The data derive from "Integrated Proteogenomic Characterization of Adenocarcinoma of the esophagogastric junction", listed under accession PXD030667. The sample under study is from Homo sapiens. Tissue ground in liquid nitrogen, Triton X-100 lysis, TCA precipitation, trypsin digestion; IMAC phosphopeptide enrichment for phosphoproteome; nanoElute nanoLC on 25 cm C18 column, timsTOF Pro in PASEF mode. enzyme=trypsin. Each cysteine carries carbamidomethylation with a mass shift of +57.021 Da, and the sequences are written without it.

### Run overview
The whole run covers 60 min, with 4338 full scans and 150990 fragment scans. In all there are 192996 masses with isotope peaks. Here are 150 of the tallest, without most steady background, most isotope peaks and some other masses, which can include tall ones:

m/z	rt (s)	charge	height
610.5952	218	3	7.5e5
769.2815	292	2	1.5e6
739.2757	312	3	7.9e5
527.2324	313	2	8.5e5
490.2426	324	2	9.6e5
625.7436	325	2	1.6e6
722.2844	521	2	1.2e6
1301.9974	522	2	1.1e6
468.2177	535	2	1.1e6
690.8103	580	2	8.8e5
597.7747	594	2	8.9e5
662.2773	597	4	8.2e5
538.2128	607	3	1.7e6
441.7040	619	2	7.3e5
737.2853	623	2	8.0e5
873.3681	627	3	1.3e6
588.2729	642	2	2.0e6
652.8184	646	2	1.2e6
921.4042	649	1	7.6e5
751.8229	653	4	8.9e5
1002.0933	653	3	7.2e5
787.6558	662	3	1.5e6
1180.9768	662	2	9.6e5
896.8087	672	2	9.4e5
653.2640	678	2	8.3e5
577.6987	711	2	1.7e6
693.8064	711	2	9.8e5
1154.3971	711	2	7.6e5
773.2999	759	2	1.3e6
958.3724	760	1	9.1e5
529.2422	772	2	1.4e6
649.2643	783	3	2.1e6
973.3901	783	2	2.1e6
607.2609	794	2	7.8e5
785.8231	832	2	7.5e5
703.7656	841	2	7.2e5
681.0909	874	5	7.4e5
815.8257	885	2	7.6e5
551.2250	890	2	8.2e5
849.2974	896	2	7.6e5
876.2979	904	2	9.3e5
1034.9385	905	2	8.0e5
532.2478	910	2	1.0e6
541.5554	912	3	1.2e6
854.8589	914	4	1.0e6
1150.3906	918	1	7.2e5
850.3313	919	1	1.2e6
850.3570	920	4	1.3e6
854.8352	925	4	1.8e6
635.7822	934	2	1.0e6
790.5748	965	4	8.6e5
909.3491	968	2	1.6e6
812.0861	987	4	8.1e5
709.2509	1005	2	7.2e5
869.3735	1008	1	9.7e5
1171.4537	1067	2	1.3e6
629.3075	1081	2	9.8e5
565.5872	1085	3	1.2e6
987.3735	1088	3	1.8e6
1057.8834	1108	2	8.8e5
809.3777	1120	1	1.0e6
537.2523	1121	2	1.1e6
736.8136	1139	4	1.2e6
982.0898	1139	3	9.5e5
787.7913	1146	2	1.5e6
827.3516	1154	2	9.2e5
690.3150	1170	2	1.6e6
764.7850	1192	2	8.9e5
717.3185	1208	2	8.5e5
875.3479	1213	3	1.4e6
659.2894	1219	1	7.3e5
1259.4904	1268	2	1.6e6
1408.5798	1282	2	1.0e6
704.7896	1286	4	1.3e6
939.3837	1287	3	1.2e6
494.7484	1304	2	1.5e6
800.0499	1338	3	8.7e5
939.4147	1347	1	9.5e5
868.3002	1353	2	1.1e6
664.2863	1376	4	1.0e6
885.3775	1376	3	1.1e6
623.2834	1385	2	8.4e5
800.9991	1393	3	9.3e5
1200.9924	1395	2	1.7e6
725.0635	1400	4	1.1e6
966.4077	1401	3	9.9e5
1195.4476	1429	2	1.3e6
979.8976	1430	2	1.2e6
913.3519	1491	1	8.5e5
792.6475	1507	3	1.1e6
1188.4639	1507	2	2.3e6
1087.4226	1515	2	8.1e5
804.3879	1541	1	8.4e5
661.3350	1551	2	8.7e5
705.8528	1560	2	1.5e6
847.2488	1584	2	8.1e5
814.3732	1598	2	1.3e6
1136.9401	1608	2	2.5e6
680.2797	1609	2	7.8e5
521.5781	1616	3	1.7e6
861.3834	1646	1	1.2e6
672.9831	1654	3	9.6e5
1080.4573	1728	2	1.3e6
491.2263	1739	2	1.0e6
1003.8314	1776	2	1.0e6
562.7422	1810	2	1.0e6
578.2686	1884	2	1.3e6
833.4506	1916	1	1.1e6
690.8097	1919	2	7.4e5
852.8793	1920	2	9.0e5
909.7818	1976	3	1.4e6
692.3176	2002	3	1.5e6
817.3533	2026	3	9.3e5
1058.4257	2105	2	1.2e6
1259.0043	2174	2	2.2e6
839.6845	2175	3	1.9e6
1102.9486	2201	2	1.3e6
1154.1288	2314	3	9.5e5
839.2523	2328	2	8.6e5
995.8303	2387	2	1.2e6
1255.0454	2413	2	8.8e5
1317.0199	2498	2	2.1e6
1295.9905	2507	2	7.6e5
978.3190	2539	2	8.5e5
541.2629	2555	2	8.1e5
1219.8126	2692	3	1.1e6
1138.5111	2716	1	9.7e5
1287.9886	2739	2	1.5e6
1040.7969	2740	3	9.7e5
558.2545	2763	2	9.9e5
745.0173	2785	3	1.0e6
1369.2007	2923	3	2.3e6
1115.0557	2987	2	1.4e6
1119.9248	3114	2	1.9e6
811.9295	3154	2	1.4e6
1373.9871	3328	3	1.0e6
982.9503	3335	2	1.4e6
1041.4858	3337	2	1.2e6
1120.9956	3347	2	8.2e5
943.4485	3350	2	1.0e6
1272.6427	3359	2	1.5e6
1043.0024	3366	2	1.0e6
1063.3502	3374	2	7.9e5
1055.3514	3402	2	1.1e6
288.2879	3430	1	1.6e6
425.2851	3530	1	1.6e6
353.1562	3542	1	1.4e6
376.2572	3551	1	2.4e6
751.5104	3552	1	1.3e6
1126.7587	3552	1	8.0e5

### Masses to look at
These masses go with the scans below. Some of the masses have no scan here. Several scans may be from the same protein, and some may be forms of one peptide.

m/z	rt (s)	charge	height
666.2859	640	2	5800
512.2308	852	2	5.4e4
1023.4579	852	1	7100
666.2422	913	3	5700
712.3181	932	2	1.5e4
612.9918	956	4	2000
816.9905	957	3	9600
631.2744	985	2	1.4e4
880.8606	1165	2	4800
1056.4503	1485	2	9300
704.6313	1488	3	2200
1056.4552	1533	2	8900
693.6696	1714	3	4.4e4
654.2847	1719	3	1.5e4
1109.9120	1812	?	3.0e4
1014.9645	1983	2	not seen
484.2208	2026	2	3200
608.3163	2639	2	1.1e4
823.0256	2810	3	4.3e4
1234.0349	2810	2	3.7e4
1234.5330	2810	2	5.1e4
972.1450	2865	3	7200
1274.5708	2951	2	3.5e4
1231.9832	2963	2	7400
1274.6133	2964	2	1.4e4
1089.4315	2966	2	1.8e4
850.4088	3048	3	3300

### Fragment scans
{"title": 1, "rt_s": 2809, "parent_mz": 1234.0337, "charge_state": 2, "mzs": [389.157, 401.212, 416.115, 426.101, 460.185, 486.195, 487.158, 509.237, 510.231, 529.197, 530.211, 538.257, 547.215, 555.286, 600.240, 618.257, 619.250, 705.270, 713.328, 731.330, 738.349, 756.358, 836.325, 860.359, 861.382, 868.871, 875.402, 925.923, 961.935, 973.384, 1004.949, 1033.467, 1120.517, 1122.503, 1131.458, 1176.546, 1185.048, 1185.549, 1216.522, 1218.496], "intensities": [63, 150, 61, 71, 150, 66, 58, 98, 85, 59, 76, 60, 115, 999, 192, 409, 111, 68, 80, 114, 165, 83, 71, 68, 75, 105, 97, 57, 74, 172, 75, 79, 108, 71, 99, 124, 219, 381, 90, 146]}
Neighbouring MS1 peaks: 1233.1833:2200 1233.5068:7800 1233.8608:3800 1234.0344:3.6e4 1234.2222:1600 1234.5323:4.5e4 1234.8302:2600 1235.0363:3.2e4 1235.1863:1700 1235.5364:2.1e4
Fragment ions: {"y3": 401.21, "y5": 555.29, "y8": 836.33, "y9": 973.38, "y11": 1131.46, "y12": 1218.50, "y16++": 868.87, "b4": 460.19, "b5": 547.22, "b6": 618.26, "b7": 731.33, "y5-NH3": 538.26, "y8-H3PO4": 738.35, "y9-H3PO4": 875.40, "y11-H3PO4": 1033.47, "y12-H3PO4": 1120.52, "y16-NH3++": 860.36, "b5-H2O": 529.20, "b6-H2O": 600.24, "b7-H2O": 713.33, "parent-H3PO4++": 1185.05, "parent-H3PO4++ isotope": 1185.55}
Match: LDCASAIQNYLSGTHGGS(+79.97)PGPER
Match probability: 90%

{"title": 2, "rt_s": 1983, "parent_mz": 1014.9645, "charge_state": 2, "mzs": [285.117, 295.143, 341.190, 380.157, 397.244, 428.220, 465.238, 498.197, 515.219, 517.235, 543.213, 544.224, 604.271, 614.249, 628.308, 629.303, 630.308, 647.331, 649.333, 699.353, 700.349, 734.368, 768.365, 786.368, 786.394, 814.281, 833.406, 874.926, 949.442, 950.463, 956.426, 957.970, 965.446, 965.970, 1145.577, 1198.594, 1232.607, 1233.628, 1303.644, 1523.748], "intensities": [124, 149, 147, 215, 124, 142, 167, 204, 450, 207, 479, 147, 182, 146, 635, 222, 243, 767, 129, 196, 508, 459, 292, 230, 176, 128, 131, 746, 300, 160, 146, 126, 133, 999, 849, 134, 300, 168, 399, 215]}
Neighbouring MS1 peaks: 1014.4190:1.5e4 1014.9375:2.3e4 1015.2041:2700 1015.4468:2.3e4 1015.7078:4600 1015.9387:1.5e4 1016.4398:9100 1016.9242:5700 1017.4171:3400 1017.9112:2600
Fragment ions: {"y6": 647.33, "y7": 734.37, "y9": 949.44, "y11": 1145.58, "y12": 1232.61, "y13": 1303.64, "y15": 1523.75, "y17++": 874.93, "y6-NH3": 630.31, "b5-H3PO4": 465.24, "b6-H3PO4": 628.31, "b7-H3PO4": 699.35, "b8-H3PO4": 786.37, "parent-H3PO4++": 965.97, "internal-PQGYA": 517.24, "internal-PQGYAS": 604.27}
Match: LS(+79.97)PQGYASPVSQSPQTSSK
Match probability: 99%

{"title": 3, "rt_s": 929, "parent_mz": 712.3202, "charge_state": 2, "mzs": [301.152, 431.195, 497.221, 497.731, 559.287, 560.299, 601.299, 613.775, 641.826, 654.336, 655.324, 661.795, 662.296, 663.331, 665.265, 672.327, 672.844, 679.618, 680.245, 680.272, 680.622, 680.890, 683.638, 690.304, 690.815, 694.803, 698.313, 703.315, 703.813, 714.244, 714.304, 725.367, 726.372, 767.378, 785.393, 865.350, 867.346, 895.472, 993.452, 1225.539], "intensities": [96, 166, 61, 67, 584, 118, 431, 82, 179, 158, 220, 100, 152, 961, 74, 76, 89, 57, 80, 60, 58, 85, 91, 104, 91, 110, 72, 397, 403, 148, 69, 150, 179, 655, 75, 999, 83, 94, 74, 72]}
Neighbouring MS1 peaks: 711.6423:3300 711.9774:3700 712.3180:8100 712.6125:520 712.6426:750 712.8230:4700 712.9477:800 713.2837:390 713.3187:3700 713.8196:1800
Fragment ions: {"y5": 601.30, "y7": 865.35, "y8": 993.45, "y8++": 497.22, "y10": 1225.54, "y11++": 661.80, "b4": 431.20, "b5": 559.29, "y7-H3PO4": 767.38, "y8-H3PO4": 895.47, "b7-H3PO4": 725.37, "parent-H3PO4++": 663.33, "parent-H2O++": 703.32, "parent-NH3++": 703.81, "y11++ isotope": 662.30}
Match: TPTMKPS(+79.97)PSQNR
Match probability: 90%

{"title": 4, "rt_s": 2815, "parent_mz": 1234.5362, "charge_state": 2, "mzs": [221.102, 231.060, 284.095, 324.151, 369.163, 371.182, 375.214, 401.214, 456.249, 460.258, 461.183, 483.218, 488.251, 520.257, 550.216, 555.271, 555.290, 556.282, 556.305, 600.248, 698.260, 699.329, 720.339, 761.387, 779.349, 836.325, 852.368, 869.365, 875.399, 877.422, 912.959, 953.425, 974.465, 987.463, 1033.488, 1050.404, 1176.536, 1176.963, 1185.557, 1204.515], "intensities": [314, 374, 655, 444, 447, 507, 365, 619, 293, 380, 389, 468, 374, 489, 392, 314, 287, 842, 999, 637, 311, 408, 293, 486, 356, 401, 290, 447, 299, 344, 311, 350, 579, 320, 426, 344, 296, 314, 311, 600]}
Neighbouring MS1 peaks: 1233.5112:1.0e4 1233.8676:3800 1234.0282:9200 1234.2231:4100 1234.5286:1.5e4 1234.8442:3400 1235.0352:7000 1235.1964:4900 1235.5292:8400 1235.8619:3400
Fragment ions: {"y3": 401.21, "y5": 555.29, "y8": 836.33, "y9-H3PO4": 875.40, "y11-H3PO4": 1033.49, "b6-H2O": 600.25}
Match: LDCASAIQNYLSGTHGGS(+79.97)PGPER at M+1
Match probability: 60%
Not ruled out: another sequence or form (prob. 40%)

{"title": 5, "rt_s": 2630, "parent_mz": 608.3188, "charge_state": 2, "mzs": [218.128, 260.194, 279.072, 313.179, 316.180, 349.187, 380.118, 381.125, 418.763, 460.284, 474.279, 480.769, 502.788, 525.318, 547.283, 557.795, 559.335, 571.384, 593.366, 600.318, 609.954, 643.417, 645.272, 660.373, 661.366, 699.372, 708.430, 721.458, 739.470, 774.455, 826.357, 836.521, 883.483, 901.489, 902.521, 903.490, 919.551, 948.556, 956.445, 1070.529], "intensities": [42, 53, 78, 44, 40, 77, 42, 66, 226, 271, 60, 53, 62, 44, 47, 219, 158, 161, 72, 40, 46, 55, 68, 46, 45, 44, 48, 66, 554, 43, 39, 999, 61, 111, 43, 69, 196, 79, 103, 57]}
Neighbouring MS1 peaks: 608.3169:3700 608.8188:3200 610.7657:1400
Fragment ions: {"y2": 260.19, "y5": 571.38, "y7": 739.47, "y8": 836.52, "y8++": 418.76, "y10++": 557.80, "b3": 380.12, "b6": 645.27, "b9": 956.45, "y7-H2O": 721.46, "y9-H3PO4": 919.55, "y9-H3PO4++": 460.28, "b6-H3PO4": 547.28, "parent-H3PO4++": 559.34, "internal-PT(+79.97)": 279.07, "internal-PAPTLL": 593.37}
Match: TPT(+79.97)PPAPTLLK
Match probability: 98%

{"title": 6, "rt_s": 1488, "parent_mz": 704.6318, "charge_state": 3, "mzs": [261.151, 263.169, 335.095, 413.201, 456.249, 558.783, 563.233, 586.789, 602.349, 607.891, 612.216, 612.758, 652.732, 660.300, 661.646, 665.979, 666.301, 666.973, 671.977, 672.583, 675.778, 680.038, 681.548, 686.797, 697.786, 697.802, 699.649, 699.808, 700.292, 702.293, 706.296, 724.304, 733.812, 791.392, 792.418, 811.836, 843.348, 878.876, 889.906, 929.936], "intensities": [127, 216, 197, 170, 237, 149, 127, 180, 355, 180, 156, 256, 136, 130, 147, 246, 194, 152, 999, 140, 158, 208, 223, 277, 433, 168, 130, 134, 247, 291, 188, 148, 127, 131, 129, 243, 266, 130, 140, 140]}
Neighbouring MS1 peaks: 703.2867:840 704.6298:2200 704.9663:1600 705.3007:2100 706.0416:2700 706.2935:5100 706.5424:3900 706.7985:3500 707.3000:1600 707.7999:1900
Fragment ions: {"y2": 261.15, "y13++": 699.81, "b8": 843.35, "b13-H3PO4++": 612.76, "b13-H2O++": 652.73, "parent-H3PO4+++": 671.98}
Match: HVSTSSDEGS(+79.97)PSASTPMINK
Match probability: 30%
Not ruled out: HVSTSSDEGSPSAST(+79.97)PMINK (prob. 15%); HVSTSSDEGSPSAS(+79.97)TPMINK (prob. 5%); HVSTSSDEGSPS(+79.97)ASTPMINK (prob. 5%); another sequence or form (prob. 45%)
The site of the modification is ambiguous.

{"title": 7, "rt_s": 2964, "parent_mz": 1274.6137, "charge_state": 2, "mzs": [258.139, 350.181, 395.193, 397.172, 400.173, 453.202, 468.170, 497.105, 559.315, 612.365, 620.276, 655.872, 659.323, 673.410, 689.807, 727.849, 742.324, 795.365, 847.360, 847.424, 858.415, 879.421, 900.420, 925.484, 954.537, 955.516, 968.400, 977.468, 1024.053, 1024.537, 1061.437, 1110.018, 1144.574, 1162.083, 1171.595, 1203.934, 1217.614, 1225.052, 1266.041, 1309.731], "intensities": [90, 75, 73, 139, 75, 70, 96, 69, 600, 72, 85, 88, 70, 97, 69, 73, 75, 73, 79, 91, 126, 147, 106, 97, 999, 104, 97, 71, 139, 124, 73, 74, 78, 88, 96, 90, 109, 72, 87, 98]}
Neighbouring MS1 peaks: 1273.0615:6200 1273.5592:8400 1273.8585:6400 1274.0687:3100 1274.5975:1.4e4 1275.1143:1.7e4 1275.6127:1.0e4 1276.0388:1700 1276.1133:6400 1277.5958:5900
Fragment ions: {"y5": 559.32, "y10": 954.54, "y21++": 925.48}
Match: M(+15.99)TSS(+79.97)PVGPGTASAGPSLPGGALPTSVR
Match probability: 20%
Not ruled out: M(+15.99)TSSPVGPGTASAGPS(+79.97)LPGGALPTSVR (prob. 15%); M(+15.99)TSSPVGPGTAS(+79.97)AGPSLPGGALPTSVR (prob. 10%); M(+15.99)TS(+79.97)SPVGPGTASAGPSLPGGALPTSVR (prob. 5%); another sequence or form (prob. 50%)
The site of the modification is ambiguous.

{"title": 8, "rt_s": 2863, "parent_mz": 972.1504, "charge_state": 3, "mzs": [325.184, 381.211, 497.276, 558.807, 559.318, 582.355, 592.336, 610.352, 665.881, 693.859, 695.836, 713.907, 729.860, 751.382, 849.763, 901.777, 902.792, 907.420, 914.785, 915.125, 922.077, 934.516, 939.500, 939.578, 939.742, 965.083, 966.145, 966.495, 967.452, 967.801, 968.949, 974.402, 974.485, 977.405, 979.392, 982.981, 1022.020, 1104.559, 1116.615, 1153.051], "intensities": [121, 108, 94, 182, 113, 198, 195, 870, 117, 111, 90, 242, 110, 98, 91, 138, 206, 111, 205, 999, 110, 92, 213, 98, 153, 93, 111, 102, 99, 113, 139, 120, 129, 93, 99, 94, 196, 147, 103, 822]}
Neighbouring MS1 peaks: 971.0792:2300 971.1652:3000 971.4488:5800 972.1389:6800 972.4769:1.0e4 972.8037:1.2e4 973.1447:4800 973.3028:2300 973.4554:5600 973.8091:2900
Fragment ions: {"y10": 1116.62, "y10++": 558.81, "y21++": 1153.05, "y25+++": 914.79, "b5": 497.28, "b6": 610.35, "b6-H2O": 592.34, "a6": 582.36, "parent-H3PO4+++": 939.50, "parent-H2O+++": 966.15, "parent-NH3+++": 966.50, "internal-PVQ": 325.18}
Match: ATPVQLPSPPCTSS(+79.97)PVVPSHPPVQQVK
Match probability: 35%
Not ruled out: ATPVQLPSPPCTS(+79.97)SPVVPSHPPVQQVK (prob. 10%); ATPVQLPS(+79.97)PPCTSSPVVPSHPPVQQVK (prob. 10%); another sequence or form (prob. 45%)
The site of the modification is ambiguous.

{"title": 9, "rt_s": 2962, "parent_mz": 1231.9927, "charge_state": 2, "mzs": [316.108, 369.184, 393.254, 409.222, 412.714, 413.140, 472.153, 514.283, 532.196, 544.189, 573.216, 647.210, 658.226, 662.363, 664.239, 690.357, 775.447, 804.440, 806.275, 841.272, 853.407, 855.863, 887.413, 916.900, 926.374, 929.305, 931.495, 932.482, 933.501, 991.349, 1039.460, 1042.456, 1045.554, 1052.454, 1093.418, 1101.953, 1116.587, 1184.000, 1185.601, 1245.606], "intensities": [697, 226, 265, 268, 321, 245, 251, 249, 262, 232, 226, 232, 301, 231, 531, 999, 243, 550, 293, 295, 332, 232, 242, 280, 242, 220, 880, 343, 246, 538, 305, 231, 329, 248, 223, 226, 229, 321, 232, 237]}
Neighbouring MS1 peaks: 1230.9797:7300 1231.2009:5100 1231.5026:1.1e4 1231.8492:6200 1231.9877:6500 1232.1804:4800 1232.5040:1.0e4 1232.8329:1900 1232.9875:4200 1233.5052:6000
Fragment ions: {"y6": 664.24, "b5": 690.36, "b7": 931.50, "b8": 1045.55, "b9": 1116.59, "b10": 1245.61, "y6-NH3": 647.21, "y9-H3PO4": 991.35, "b18-H3PO4++": 1052.45, "a5": 662.36}
Match: KFVEWLQNAEEES(+79.97)ESEGEEN
Match probability: 75%
Not ruled out: KFVEWLQNAEEESES(+79.97)EGEEN (prob. 10%)
The site of the modification is ambiguous.

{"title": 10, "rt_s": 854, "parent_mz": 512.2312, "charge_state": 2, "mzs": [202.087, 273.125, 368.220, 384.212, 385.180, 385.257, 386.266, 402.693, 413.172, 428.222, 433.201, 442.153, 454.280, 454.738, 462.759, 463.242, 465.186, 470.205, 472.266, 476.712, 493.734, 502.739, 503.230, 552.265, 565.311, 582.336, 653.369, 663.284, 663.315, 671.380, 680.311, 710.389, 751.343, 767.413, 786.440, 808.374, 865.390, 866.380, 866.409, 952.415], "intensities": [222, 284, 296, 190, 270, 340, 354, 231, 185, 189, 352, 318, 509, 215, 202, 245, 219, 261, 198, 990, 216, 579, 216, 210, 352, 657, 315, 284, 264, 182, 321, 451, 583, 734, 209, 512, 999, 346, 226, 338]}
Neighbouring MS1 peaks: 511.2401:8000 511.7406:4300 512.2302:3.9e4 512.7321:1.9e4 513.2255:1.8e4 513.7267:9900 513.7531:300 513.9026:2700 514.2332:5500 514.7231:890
Fragment ions: {"y3": 385.26, "y4": 552.27, "y5": 680.31, "y6": 751.34, "y7": 808.37, "y8": 865.39, "y8++": 433.20, "y9": 952.42, "y9++": 476.71, "y4-H3PO4": 454.28, "y5-H3PO4": 582.34, "y5-NH3": 663.28, "y6-H3PO4": 653.37, "y7-H3PO4": 710.39, "y8-H3PO4": 767.41, "y8-H3PO4++": 384.21, "parent-H3PO4++": 463.24, "parent-H2O++": 503.23}
Match: ASGGAQS(+79.97)PLR
Match probability: 99%

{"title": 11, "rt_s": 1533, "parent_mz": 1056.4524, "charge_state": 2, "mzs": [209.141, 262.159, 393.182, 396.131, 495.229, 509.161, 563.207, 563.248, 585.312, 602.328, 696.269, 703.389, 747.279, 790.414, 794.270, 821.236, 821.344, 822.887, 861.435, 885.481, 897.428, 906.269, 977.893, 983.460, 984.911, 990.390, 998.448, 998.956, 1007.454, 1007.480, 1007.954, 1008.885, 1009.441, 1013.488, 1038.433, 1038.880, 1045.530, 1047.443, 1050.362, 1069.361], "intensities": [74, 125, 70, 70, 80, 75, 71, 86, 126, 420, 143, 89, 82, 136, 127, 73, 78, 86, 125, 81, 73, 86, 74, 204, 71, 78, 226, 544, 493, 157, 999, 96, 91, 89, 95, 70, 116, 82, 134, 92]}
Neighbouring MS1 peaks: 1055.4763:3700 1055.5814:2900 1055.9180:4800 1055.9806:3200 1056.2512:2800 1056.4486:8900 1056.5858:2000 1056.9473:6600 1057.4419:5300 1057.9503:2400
Fragment ions: {"y5": 602.33, "y6": 703.39, "y7": 790.41, "y8": 861.44, "y10": 1045.53, "b7": 794.27, "y5-NH3": 585.31, "b14-H2O++": 696.27, "a2": 209.14, "parent-H3PO4++": 1007.45, "parent-H2O++": 1047.44, "parent-H3PO4++ isotope": 1007.95}
Match: HVS(+79.97)TSSDEGSPSASTPMINK
Match probability: 30%
Not ruled out: HVSTS(+79.97)SDEGSPSASTPMINK (prob. 25%); HVSTSS(+79.97)DEGSPSASTPMINK (prob. 15%); HVST(+79.97)SSDEGSPSASTPMINK (prob. 15%); another sequence or form (prob. 15%)
The site of the modification is ambiguous.

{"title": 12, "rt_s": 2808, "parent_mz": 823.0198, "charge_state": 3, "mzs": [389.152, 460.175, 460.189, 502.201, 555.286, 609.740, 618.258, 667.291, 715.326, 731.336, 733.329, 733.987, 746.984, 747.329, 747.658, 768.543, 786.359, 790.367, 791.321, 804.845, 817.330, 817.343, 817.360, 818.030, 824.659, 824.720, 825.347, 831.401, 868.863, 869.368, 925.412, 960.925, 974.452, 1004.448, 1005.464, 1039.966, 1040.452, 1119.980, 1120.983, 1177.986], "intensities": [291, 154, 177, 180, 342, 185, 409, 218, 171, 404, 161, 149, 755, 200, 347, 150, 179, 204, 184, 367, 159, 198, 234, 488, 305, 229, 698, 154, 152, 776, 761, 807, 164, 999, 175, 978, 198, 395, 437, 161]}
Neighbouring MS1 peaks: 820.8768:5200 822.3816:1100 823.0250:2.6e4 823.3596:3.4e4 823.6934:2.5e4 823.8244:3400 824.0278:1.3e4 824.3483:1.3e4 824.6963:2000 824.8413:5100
Same neutral mass as scan 1, in a different charge state and at about the same time. A modification may sit on another residue here, which would move the fragments between the two sites. Shared peaks include that scan's b4, b6, b7, y5 and y16++.
Fragment ions: {"y5": 555.29, "y15++": 804.85, "y16++": 868.86, "y17++": 925.41, "y18++": 960.93, "y19++": 1004.45, "y20++": 1039.97, "y21++": 1119.98, "y21+++": 746.98, "b3": 389.15, "b4": 460.19, "b6": 618.26, "b7": 731.34, "parent-H3PO4+++": 790.37, "parent-NH3+++": 817.36}
Match: LDCASAIQNY(+79.97)LSGTHGGSPGPER
Match probability: 85%
Not ruled out: another sequence or form (prob. 15%)

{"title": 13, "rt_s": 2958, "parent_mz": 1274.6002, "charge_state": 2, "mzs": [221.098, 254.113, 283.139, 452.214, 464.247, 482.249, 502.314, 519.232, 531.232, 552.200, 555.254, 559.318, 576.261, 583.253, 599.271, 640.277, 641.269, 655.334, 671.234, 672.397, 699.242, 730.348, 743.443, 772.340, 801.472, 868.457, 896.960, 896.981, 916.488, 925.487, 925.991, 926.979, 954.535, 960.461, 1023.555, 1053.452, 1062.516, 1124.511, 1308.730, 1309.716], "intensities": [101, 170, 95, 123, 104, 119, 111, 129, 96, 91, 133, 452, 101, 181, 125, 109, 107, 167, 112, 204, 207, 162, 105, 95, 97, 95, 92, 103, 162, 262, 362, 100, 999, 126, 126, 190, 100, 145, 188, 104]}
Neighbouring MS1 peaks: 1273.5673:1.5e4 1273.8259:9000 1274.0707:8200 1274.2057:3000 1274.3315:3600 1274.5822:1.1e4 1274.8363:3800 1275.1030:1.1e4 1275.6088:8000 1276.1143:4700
Fragment ions: {"y5": 559.32, "y6": 672.40, "y7": 743.44, "y10": 954.54, "y14": 1308.73, "y20++": 896.98, "y21++": 925.49, "y23++": 1023.56, "b6": 699.24, "y21-H2O++": 916.49, "a2": 221.10, "internal-PGGA": 283.14, "y21++ isotope": 925.99}
Match: M(+15.99)TSS(+79.97)PVGPGTASAGPSLPGGALPTSVR
Match probability: 65%
Not ruled out: M(+15.99)TS(+79.97)SPVGPGTASAGPSLPGGALPTSVR (prob. 15%); M(+15.99)T(+79.97)SSPVGPGTASAGPSLPGGALPTSVR (prob. 10%)
The site of the modification is ambiguous.

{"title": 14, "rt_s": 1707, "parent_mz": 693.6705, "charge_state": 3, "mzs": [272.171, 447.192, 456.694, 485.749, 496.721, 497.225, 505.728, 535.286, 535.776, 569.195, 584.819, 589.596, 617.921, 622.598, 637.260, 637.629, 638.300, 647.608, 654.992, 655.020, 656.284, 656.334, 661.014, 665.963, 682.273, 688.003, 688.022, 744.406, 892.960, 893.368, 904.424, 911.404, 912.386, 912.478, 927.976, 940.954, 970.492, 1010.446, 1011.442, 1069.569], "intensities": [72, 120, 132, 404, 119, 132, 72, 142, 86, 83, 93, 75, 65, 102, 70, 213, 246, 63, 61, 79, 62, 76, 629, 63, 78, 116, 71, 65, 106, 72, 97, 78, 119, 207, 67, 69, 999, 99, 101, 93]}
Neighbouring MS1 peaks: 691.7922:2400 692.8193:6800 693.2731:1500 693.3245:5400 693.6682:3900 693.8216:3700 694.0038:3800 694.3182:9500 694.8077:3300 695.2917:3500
Fragment ions: {"y8": 1010.45, "y8++": 505.73, "b9": 970.49, "b9++": 485.75, "b10": 1069.57, "b10++": 535.29, "b11++": 584.82, "y7-H2O": 893.37, "y7-H2O++": 447.19, "y8-H3PO4": 912.48, "y8-H2O++": 496.72, "y8-NH3++": 497.23, "parent-H3PO4+++": 661.01, "parent-NH3+++": 688.00, "y8 isotope": 1011.44}
Match: AVPAQEVKM(+15.99)VVPEDQS(+79.97)KK
Match probability: 60%
Not ruled out: another sequence or form (prob. 40%)

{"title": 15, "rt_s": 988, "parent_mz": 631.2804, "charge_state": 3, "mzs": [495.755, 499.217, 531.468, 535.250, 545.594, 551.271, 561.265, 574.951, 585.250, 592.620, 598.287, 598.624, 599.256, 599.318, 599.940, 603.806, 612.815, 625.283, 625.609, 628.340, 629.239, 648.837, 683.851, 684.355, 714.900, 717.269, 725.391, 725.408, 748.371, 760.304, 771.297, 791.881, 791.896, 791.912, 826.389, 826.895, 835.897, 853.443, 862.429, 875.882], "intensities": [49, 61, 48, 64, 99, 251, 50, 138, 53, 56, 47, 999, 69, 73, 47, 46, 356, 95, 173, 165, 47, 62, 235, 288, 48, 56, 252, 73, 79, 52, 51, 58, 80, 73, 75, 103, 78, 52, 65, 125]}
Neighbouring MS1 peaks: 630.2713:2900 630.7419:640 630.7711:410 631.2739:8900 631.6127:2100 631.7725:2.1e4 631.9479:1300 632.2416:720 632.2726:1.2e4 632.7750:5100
Fragment ions: {"y5": 628.34, "y6": 725.39, "y7": 853.44, "y8++": 495.76, "y10++": 612.82, "y12++": 683.85, "y13++": 748.37, "y14++": 791.90, "y10-H2O++": 603.81, "y15-H3PO4++": 826.39, "b6-H3PO4": 499.22, "parent-H3PO4+++": 598.62, "parent-H2O+++": 625.28, "parent-NH3+++": 625.61, "y12++ isotope": 684.36, "y15-H3PO4++ isotope": 826.90}
Match: AAS(+79.97)SEAAPHHQPPLENR
Match probability: 75%
Not ruled out: AASS(+79.97)EAAPHHQPPLENR (prob. 25%)
The site of the modification is ambiguous.

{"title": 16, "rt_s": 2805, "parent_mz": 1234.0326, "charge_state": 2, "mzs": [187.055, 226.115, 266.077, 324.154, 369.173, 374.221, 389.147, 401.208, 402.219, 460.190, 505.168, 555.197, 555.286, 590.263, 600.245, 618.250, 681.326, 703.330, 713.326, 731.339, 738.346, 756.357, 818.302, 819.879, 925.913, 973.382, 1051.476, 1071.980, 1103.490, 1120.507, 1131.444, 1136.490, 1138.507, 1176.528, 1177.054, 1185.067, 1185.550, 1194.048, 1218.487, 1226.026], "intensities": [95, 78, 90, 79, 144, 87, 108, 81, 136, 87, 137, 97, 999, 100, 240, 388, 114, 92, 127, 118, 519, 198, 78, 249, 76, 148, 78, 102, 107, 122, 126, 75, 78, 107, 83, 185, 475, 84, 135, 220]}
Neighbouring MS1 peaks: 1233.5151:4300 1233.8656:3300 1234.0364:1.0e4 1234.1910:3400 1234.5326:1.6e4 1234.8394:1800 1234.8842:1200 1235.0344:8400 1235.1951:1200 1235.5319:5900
Same precursor as scan 1 and at about the same time. Shared peaks include that scan's b4, b6, b7, y3, y5, y9, y11 and y12.
Fragment ions: {"y3": 401.21, "y5": 555.29, "y9": 973.38, "y11": 1131.44, "y12": 1218.49, "b3": 389.15, "b4": 460.19, "b6": 618.25, "b7": 731.34, "b10": 1136.49, "y7-H3PO4": 681.33, "y8-H3PO4": 738.35, "y8-H2O": 818.30, "y12-H3PO4": 1120.51, "y16-H3PO4++": 819.88, "b6-H2O": 600.25, "b7-H2O": 713.33, "parent-H3PO4++": 1185.07}
Match: LDCASAIQNYLSGTHGGS(+79.97)PGPER
Match probability: 99%

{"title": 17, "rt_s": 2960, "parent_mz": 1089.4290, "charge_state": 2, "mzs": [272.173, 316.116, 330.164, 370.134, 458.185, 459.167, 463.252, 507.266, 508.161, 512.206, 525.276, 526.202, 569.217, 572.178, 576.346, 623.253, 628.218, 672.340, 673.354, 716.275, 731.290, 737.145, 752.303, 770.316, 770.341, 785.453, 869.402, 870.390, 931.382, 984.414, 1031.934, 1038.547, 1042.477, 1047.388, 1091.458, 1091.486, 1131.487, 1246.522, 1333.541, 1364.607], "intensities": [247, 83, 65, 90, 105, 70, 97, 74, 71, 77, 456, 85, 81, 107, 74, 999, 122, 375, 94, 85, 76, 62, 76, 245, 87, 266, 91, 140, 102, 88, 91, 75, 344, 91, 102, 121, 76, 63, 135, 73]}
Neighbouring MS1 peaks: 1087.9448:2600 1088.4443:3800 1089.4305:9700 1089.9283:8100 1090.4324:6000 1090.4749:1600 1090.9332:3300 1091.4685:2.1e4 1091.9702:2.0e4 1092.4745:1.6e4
Fragment ions: {"y2": 272.17, "y4": 526.20, "y5": 623.25, "y6": 770.32, "y7": 869.40, "y8": 984.41, "y9": 1131.49, "y10": 1246.52, "y11": 1333.54, "b5": 458.19, "b7": 716.28, "b10": 1047.39, "y5-H3PO4": 525.28, "y6-H3PO4": 672.34, "y6-H2O": 752.30, "y12-H3PO4": 1364.61, "b6-H2O": 569.22, "internal-EGE": 316.12}
Match: AEGEAEEESDFDVFPSS(+79.97)PR
Match probability: 90%
Not ruled out: AEGEAEEESDFDVFPS(+79.97)SPR (prob. 5%)
The site of the modification is ambiguous.

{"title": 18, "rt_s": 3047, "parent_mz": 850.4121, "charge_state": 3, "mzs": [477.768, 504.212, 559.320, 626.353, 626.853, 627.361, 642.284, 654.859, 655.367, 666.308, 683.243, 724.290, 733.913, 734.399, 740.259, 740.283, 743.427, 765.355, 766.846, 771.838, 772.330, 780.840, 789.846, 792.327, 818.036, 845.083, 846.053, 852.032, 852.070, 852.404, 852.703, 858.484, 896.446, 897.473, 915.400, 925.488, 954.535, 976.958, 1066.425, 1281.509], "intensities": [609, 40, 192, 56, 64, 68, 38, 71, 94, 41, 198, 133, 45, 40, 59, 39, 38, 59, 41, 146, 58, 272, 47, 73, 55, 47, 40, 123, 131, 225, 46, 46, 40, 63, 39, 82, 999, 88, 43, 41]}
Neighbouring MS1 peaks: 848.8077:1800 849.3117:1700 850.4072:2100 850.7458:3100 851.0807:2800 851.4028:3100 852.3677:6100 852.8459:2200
Fragment ions: {"y5": 559.32, "y7": 743.43, "y10": 954.54, "y10++": 477.77, "y13++": 626.35, "y14++": 654.86, "y16++": 733.91, "y21++": 925.49, "y6-NH3": 655.37, "y13++ isotope": 626.85}
Match: M(+15.99)TSS(+79.97)PVGPGTASAGPSLPGGALPTSVR at M+1
Match probability: 60%
Not ruled out: M(+15.99)TS(+79.97)SPVGPGTASAGPSLPGGALPTSVR at M+1 (prob. 15%); M(+15.99)T(+79.97)SSPVGPGTASAGPSLPGGALPTSVR at M+1 (prob. 5%); another sequence or form (prob. 20%)
The site of the modification is ambiguous.

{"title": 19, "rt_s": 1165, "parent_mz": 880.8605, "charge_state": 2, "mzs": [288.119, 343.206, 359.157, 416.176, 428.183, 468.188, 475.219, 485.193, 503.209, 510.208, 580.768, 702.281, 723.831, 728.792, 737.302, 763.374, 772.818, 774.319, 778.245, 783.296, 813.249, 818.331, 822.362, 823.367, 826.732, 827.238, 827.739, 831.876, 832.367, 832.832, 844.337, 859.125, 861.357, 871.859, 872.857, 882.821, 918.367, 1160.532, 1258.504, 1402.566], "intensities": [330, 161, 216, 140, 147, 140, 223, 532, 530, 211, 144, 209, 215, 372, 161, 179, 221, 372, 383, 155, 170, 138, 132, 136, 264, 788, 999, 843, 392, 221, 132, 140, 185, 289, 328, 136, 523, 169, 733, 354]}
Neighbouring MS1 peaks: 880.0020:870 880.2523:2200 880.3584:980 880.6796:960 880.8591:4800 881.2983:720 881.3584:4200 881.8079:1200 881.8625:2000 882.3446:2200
Fragment ions: {"y3": 343.21, "y4": 510.21, "y6": 774.32, "y7": 861.36, "y8": 918.37, "y11": 1258.50, "y13": 1402.57, "y14++": 737.30, "y15++": 772.82, "b3": 288.12, "b4": 359.16, "b5": 416.18, "b6": 503.21, "y7-H3PO4": 763.37, "y7-NH3": 844.34, "y11-H3PO4": 1160.53, "y11-H3PO4++": 580.77, "y14-NH3++": 728.79, "y15-H3PO4++": 723.83, "b6-H2O": 485.19, "parent-H3PO4++": 831.88, "parent-H2O++": 871.86}
Match: SEAAGSPDQGSTYS(+79.97)PAR
Match probability: 99%

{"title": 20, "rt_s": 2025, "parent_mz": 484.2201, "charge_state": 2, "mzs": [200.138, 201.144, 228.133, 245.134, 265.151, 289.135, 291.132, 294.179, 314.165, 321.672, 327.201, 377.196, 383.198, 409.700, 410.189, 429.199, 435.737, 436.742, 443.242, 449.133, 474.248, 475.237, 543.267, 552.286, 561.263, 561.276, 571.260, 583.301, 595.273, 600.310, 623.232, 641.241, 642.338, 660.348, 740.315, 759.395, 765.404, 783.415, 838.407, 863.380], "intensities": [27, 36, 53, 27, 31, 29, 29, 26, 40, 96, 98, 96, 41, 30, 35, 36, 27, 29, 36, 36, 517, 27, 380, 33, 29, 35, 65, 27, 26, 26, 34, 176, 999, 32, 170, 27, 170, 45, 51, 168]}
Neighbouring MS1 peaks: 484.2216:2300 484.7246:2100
Fragment ions: {"y3": 377.20, "y4": 474.25, "y5": 641.24, "y6": 740.32, "b2": 228.13, "b3": 327.20, "y2-NH3": 289.14, "y5-H3PO4": 543.27, "y5-H2O": 623.23, "y6-H3PO4": 642.34, "y6-H3PO4++": 321.67, "a2": 200.14}
Match: NLVS(+79.97)PAMR
Match probability: 99%

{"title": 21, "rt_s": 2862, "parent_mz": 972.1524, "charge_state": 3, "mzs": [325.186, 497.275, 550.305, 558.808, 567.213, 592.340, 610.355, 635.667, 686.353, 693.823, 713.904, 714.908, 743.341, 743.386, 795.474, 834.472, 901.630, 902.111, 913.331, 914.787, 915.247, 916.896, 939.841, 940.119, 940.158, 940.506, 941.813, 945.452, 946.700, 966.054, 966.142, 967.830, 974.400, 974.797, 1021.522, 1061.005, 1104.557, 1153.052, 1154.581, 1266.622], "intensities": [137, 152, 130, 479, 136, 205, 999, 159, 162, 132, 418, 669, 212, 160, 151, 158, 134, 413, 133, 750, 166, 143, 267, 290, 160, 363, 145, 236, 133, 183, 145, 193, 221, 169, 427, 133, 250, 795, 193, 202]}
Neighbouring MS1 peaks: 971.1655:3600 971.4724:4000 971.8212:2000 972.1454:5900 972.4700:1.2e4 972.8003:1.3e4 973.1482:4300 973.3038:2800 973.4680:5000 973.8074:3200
Fragment ions: {"y7": 795.47, "y10++": 558.81, "y19++": 1061.01, "y21++": 1153.05, "y25+++": 914.79, "b5": 497.28, "b6": 610.36, "y10-NH3++": 550.31, "b6-H2O": 592.34, "parent-H2O+++": 966.14, "internal-PVQ": 325.19}
Match: ATPVQLPSPPCTSS(+79.97)PVVPSHPPVQQVK
Match probability: 40%
Not ruled out: ATPVQLPSPPCTS(+79.97)SPVVPSHPPVQQVK (prob. 10%); another sequence or form (prob. 50%)
The site of the modification is ambiguous.

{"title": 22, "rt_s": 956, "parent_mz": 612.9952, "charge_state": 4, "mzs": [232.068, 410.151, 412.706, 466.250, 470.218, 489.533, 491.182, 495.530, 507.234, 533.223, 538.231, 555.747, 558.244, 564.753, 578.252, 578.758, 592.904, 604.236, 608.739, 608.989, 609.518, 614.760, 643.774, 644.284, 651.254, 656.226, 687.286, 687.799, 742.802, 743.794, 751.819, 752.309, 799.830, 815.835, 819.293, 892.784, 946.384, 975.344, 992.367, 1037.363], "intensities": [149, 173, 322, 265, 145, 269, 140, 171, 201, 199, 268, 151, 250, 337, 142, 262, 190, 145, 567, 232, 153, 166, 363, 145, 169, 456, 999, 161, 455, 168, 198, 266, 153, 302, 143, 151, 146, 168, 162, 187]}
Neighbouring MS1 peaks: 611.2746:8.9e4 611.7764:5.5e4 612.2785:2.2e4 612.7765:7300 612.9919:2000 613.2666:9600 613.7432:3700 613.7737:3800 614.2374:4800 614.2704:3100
Fragment ions: {"y4": 466.25, "y7++": 412.71, "y8++": 470.22, "y10++": 578.25, "y11++": 643.77, "y12++": 687.29, "y13++": 751.82, "y14++": 815.84, "b6": 656.23, "b7": 819.29, "b7++": 410.15, "b17++": 992.37, "y13-H2O++": 742.80, "y16-NH3++": 946.38, "b6-H3PO4": 558.24, "b10-H3PO4++": 533.22, "parent-NH3++++": 608.74, "parent-NH3++++ isotope": 608.99}
Match: KGS(+79.97)STDYQESMDTDKDDPHGR
Match probability: 40%
Not ruled out: KGSS(+79.97)TDYQESMDTDKDDPHGR (prob. 40%); KGSST(+79.97)DYQESMDTDKDDPHGR (prob. 10%); another sequence or form (prob. 10%)
The site of the modification is ambiguous.

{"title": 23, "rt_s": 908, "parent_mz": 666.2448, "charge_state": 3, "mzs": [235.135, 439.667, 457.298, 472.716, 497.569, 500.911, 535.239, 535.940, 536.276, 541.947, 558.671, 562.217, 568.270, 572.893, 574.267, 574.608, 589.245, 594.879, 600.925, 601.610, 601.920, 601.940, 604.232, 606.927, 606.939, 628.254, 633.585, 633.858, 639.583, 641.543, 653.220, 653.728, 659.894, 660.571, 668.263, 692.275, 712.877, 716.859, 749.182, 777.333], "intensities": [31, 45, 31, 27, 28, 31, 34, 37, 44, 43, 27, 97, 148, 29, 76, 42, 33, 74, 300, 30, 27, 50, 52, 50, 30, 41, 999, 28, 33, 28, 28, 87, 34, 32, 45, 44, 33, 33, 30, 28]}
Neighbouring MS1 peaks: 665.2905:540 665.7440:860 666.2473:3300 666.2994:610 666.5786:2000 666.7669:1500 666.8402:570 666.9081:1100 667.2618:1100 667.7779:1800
Fragment ions: no assignments
Match: no reliable match

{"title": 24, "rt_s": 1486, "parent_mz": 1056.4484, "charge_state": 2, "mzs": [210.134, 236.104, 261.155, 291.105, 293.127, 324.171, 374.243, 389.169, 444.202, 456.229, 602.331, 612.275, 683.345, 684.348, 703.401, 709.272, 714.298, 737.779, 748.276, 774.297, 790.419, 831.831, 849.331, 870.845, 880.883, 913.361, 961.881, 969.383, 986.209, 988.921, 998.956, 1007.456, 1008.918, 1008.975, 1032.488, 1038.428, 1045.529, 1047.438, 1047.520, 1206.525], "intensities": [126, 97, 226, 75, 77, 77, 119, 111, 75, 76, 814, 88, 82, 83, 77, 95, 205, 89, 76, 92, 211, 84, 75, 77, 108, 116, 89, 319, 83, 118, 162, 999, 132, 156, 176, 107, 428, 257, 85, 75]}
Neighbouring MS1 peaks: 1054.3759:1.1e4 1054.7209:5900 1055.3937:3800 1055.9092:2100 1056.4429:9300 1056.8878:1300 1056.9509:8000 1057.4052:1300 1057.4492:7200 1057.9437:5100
Fragment ions: {"y2": 261.16, "y3": 374.24, "y5": 602.33, "y7": 790.42, "y10": 1045.53, "b3": 324.17, "b7": 714.30, "b10-H3PO4": 969.38, "parent-H3PO4++": 1007.46, "parent-H2O++": 1047.44, "internal-PMIN": 456.23}
Match: HVSTSSDEGS(+79.97)PSASTPMINK
Match probability: 85%
Not ruled out: another sequence or form (prob. 15%)

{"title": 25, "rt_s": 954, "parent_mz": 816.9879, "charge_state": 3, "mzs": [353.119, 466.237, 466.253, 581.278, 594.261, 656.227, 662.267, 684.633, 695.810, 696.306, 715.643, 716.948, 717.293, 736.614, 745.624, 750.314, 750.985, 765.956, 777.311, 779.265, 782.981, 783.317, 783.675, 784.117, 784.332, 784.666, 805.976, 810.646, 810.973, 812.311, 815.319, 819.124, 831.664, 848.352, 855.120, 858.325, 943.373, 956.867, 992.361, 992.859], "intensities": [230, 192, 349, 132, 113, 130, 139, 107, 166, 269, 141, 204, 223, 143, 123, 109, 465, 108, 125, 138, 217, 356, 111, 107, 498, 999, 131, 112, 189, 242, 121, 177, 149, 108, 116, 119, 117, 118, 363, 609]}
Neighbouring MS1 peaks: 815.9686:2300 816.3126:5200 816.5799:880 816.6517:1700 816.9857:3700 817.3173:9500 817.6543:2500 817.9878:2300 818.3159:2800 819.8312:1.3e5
Fragment ions: {"y4": 466.25, "y5": 581.28, "y6": 696.31, "b3": 353.12, "b6": 656.23, "b17++": 992.36, "b17-H3PO4++": 943.37, "parent-H3PO4+++": 784.33, "parent-H3PO4+++ isotope": 784.67, "b17++ isotope": 992.86}
Match: KGS(+79.97)STDYQESMDTDKDDPHGR
Match probability: 35%
Not ruled out: KGSS(+79.97)TDYQESMDTDKDDPHGR (prob. 35%); KGSST(+79.97)DYQESMDTDKDDPHGR (prob. 15%); another sequence or form (prob. 15%)
The site of the modification is ambiguous.

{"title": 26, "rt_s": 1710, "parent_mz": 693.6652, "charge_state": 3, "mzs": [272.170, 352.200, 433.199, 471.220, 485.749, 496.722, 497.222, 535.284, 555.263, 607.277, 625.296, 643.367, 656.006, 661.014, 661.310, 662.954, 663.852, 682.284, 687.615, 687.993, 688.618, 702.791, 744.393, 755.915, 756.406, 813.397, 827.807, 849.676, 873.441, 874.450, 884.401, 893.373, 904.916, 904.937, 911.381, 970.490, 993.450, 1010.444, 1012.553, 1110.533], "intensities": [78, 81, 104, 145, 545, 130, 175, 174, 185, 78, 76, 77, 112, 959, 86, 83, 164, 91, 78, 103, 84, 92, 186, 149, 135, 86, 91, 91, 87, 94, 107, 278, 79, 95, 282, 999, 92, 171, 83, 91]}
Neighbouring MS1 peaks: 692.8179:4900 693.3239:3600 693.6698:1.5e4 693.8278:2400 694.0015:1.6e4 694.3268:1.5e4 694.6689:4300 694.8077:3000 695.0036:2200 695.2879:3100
Fragment ions: {"y7": 911.38, "y8": 1010.44, "y9++": 555.26, "b9": 970.49, "b9++": 485.75, "b10++": 535.28, "y7-H3PO4": 813.40, "y7-H2O": 893.37, "y8-H2O++": 496.72, "parent-H3PO4+++": 661.01, "parent-NH3+++": 687.99}
Match: AVPAQEVKM(+15.99)VVPEDQS(+79.97)KK
Match probability: 60%
Not ruled out: another sequence or form (prob. 40%)

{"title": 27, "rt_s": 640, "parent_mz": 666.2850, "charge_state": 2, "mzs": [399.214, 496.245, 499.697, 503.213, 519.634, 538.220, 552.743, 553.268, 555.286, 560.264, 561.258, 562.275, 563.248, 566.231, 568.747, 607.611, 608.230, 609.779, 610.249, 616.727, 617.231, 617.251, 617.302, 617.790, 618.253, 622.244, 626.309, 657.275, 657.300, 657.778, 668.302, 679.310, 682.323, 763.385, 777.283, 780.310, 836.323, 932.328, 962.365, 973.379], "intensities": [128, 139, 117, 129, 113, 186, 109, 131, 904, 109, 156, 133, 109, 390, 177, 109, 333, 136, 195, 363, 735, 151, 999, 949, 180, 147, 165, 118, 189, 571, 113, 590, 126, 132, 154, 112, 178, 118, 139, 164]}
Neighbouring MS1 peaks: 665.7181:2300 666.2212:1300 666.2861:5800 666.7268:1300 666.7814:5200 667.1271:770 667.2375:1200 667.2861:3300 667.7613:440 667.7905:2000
Relative to scan 1, this peptide measures about 1135.50 Da lighter. Shared peaks include that scan's y5, y8 and y9.
Fragment ions: {"y5": 555.29, "y8": 836.32, "y9": 973.38, "y11++": 566.23, "b5": 496.25, "b6": 553.27, "b8": 777.28, "b8-H3PO4": 679.31, "parent-H3PO4++": 617.30, "parent-H2O++": 657.28, "parent-NH3++": 657.78}
Match: LSGTHGGS(+79.97)PGPER
Match probability: 65%
Not ruled out: another sequence or form (prob. 35%)

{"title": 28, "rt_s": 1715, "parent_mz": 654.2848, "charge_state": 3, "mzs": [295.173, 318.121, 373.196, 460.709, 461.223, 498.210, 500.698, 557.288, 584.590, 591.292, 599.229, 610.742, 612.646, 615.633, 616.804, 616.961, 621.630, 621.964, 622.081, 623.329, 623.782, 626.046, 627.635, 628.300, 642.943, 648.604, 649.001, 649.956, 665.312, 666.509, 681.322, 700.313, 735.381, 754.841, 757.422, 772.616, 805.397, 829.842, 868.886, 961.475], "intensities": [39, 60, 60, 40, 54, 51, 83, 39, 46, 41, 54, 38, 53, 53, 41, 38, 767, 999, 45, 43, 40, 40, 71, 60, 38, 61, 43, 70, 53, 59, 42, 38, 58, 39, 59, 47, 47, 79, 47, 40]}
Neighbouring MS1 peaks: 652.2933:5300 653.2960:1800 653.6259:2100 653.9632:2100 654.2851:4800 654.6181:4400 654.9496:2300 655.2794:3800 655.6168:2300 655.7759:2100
Fragment ions: {"y6": 735.38, "y8": 961.48, "y10++": 616.80, "y11++": 681.32, "b7++": 500.70, "y2-NH3": 318.12, "b3-H3PO4": 373.20, "parent-H3PO4+++": 621.63, "parent-H3PO4+++ isotope": 621.96}
Match: RFS(+79.97)EERDPELSTVCR
Match probability: 90%

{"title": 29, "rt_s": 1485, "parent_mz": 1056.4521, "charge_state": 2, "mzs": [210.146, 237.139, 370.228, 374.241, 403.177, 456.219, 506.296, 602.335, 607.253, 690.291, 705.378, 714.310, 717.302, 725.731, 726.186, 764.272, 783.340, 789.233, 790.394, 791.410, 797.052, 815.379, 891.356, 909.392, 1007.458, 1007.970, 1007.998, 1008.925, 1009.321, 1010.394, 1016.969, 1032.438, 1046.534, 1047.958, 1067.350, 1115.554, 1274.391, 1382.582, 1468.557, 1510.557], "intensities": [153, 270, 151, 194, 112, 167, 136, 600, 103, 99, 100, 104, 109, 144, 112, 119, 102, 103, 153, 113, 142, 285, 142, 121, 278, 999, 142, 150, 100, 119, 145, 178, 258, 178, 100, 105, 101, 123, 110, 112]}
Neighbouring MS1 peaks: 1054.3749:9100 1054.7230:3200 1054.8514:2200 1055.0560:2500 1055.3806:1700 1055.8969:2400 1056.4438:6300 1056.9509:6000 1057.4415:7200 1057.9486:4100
Fragment ions: {"y3": 374.24, "y5": 602.34, "b2": 237.14, "b7": 714.31, "b10": 1067.35, "b15": 1510.56, "parent-H3PO4++": 1007.46, "parent-NH3++": 1047.96}
Match: HVSTSSDEGS(+79.97)PSASTPMINK
Match probability: 45%
Not ruled out: HVSTSSDEGSPSAST(+79.97)PMINK (prob. 25%); HVSTSSDEGSPS(+79.97)ASTPMINK (prob. 10%); HVSTSSDEGSPSAS(+79.97)TPMINK (prob. 5%); another sequence or form (prob. 15%)
The site of the modification is ambiguous.

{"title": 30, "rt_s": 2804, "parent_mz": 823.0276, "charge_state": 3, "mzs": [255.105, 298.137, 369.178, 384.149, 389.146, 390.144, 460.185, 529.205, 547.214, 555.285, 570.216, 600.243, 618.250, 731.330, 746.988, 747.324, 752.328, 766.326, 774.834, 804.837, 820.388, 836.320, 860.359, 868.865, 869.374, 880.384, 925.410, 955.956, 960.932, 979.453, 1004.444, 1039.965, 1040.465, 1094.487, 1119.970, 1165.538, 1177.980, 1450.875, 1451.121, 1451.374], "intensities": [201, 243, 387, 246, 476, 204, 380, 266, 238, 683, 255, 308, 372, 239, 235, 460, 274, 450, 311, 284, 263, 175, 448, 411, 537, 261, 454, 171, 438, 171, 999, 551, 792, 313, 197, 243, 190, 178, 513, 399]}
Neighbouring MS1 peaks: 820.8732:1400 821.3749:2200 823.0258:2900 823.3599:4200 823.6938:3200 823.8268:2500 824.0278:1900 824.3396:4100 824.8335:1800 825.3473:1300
The same neutral mass as scan 1, at another charge and at about the same time. A modification may sit on another residue here, which would move the fragments between the two sites. Recurring here: scan 1's b4, b5, b6, b7, y5 and y16++.
Fragment ions: {"y5": 555.29, "y15++": 804.84, "y16++": 868.87, "y17++": 925.41, "y18++": 960.93, "y19++": 1004.44, "y20++": 1039.97, "y21++": 1119.97, "y21+++": 746.99, "b3": 389.15, "b4": 460.19, "b5": 547.21, "b6": 618.25, "b7": 731.33, "y16-NH3++": 860.36, "b5-H2O": 529.21, "b6-H2O": 600.24, "internal-CASA": 390.14, "y21+++ isotope": 747.32, "y16++ isotope": 869.37, "y20++ isotope": 1040.47}
Match: LDCASAIQNY(+79.97)LSGTHGGSPGPER
Match probability: 75%
Not ruled out: LDCASAIQNYLSGTHGGS(+79.97)PGPER (prob. 15%)
The site of the modification is ambiguous.

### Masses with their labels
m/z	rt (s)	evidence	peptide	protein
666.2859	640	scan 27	LSGTHGGS(+79.97)PGPER (uncertain)	UNC5CL, if the peptide is right
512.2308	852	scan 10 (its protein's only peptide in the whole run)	ASGGAQS(+79.97)PLR	ANKRD54 (rests on one peptide)
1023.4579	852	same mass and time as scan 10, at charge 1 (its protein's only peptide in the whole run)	ASGGAQS(+79.97)PLR	ANKRD54 (rests on one peptide)
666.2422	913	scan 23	unknown	-
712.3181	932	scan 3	TPTMKPS(+79.97)PSQNR	SPEG
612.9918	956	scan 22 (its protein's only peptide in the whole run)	KGS(+79.97)STDYQESMDTDKDDPHGR (site uncertain)	BMAL1 (rests on one peptide)
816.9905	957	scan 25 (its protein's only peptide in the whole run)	KGS(+79.97)STDYQESMDTDKDDPHGR (only a guess)	BMAL1, if the peptide is right (rests on one peptide)
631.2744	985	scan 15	AAS(+79.97)SEAAPHHQPPLENR (site uncertain)	SPEG
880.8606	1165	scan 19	SEAAGSPDQGSTYS(+79.97)PAR	CLCC1
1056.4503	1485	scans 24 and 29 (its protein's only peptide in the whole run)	HVSTSSDEGS(+79.97)PSASTPMINK	LRRC8D (rests on one peptide)
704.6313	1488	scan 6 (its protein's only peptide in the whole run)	HVSTSSDEGS(+79.97)PSASTPMINK (only a guess)	LRRC8D, if the peptide is right (rests on one peptide)
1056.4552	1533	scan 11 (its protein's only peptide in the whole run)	HVS(+79.97)TSSDEGSPSASTPMINK (site uncertain)	LRRC8D (rests on one peptide)
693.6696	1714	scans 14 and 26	AVPAQEVKM(+15.99)VVPEDQS(+79.97)KK (uncertain)	NCOA6, if the peptide is right
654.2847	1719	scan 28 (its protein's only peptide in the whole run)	RFS(+79.97)EERDPELSTVCR	DTWD2 (rests on one peptide)
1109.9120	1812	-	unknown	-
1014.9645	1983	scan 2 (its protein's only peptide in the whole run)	LS(+79.97)PQGYASPVSQSPQTSSK	GATA4 (rests on one peptide)
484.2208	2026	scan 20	NLVS(+79.97)PAMR	NCOA6
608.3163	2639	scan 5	TPT(+79.97)PPAPTLLK	NCOA6
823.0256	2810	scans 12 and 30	LDCASAIQNY(+79.97)LSGTHGGSPGPER	UNC5CL
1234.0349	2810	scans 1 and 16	LDCASAIQNYLSGTHGGS(+79.97)PGPER	UNC5CL
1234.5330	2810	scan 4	LDCASAIQNYLSGTHGGS(+79.97)PGPER at M+1 (uncertain)	UNC5CL, if the peptide is right
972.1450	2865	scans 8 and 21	ATPVQLPSPPCTSS(+79.97)PVVPSHPPVQQVK (only a guess)	NCOA6, if the peptide is right
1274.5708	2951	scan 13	M(+15.99)TSS(+79.97)PVGPGTASAGPSLPGGALPTSVR (site uncertain)	NCOA6
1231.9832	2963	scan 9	KFVEWLQNAEEES(+79.97)ESEGEEN (site uncertain)	BZW2
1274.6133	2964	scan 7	M(+15.99)TSS(+79.97)PVGPGTASAGPSLPGGALPTSVR (only a guess)	NCOA6, if the peptide is right
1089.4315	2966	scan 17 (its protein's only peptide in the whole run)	AEGEAEEESDFDVFPSS(+79.97)PR (site uncertain)	CDC37L1 (rests on one peptide)
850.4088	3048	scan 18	M(+15.99)TSS(+79.97)PVGPGTASAGPSLPGGALPTSVR at M+1 (uncertain)	NCOA6, if the peptide is right

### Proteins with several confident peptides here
- Scans 3 and 15: 2 peptides of Striated muscle preferentially expressed protein kinase (SPEG, Q15772). These scans cover residues 847-858 and 2107-2123 of its 3267 residues.
- Scans 5, 13 and 20: 3 peptides of Nuclear receptor coactivator 6 (NCOA6, Q14686). These scans cover residues 1478-1485 and 1878-1915 of its 2063 residues. Scans 7, 8, 14, 18, 21 and 26 may belong here too.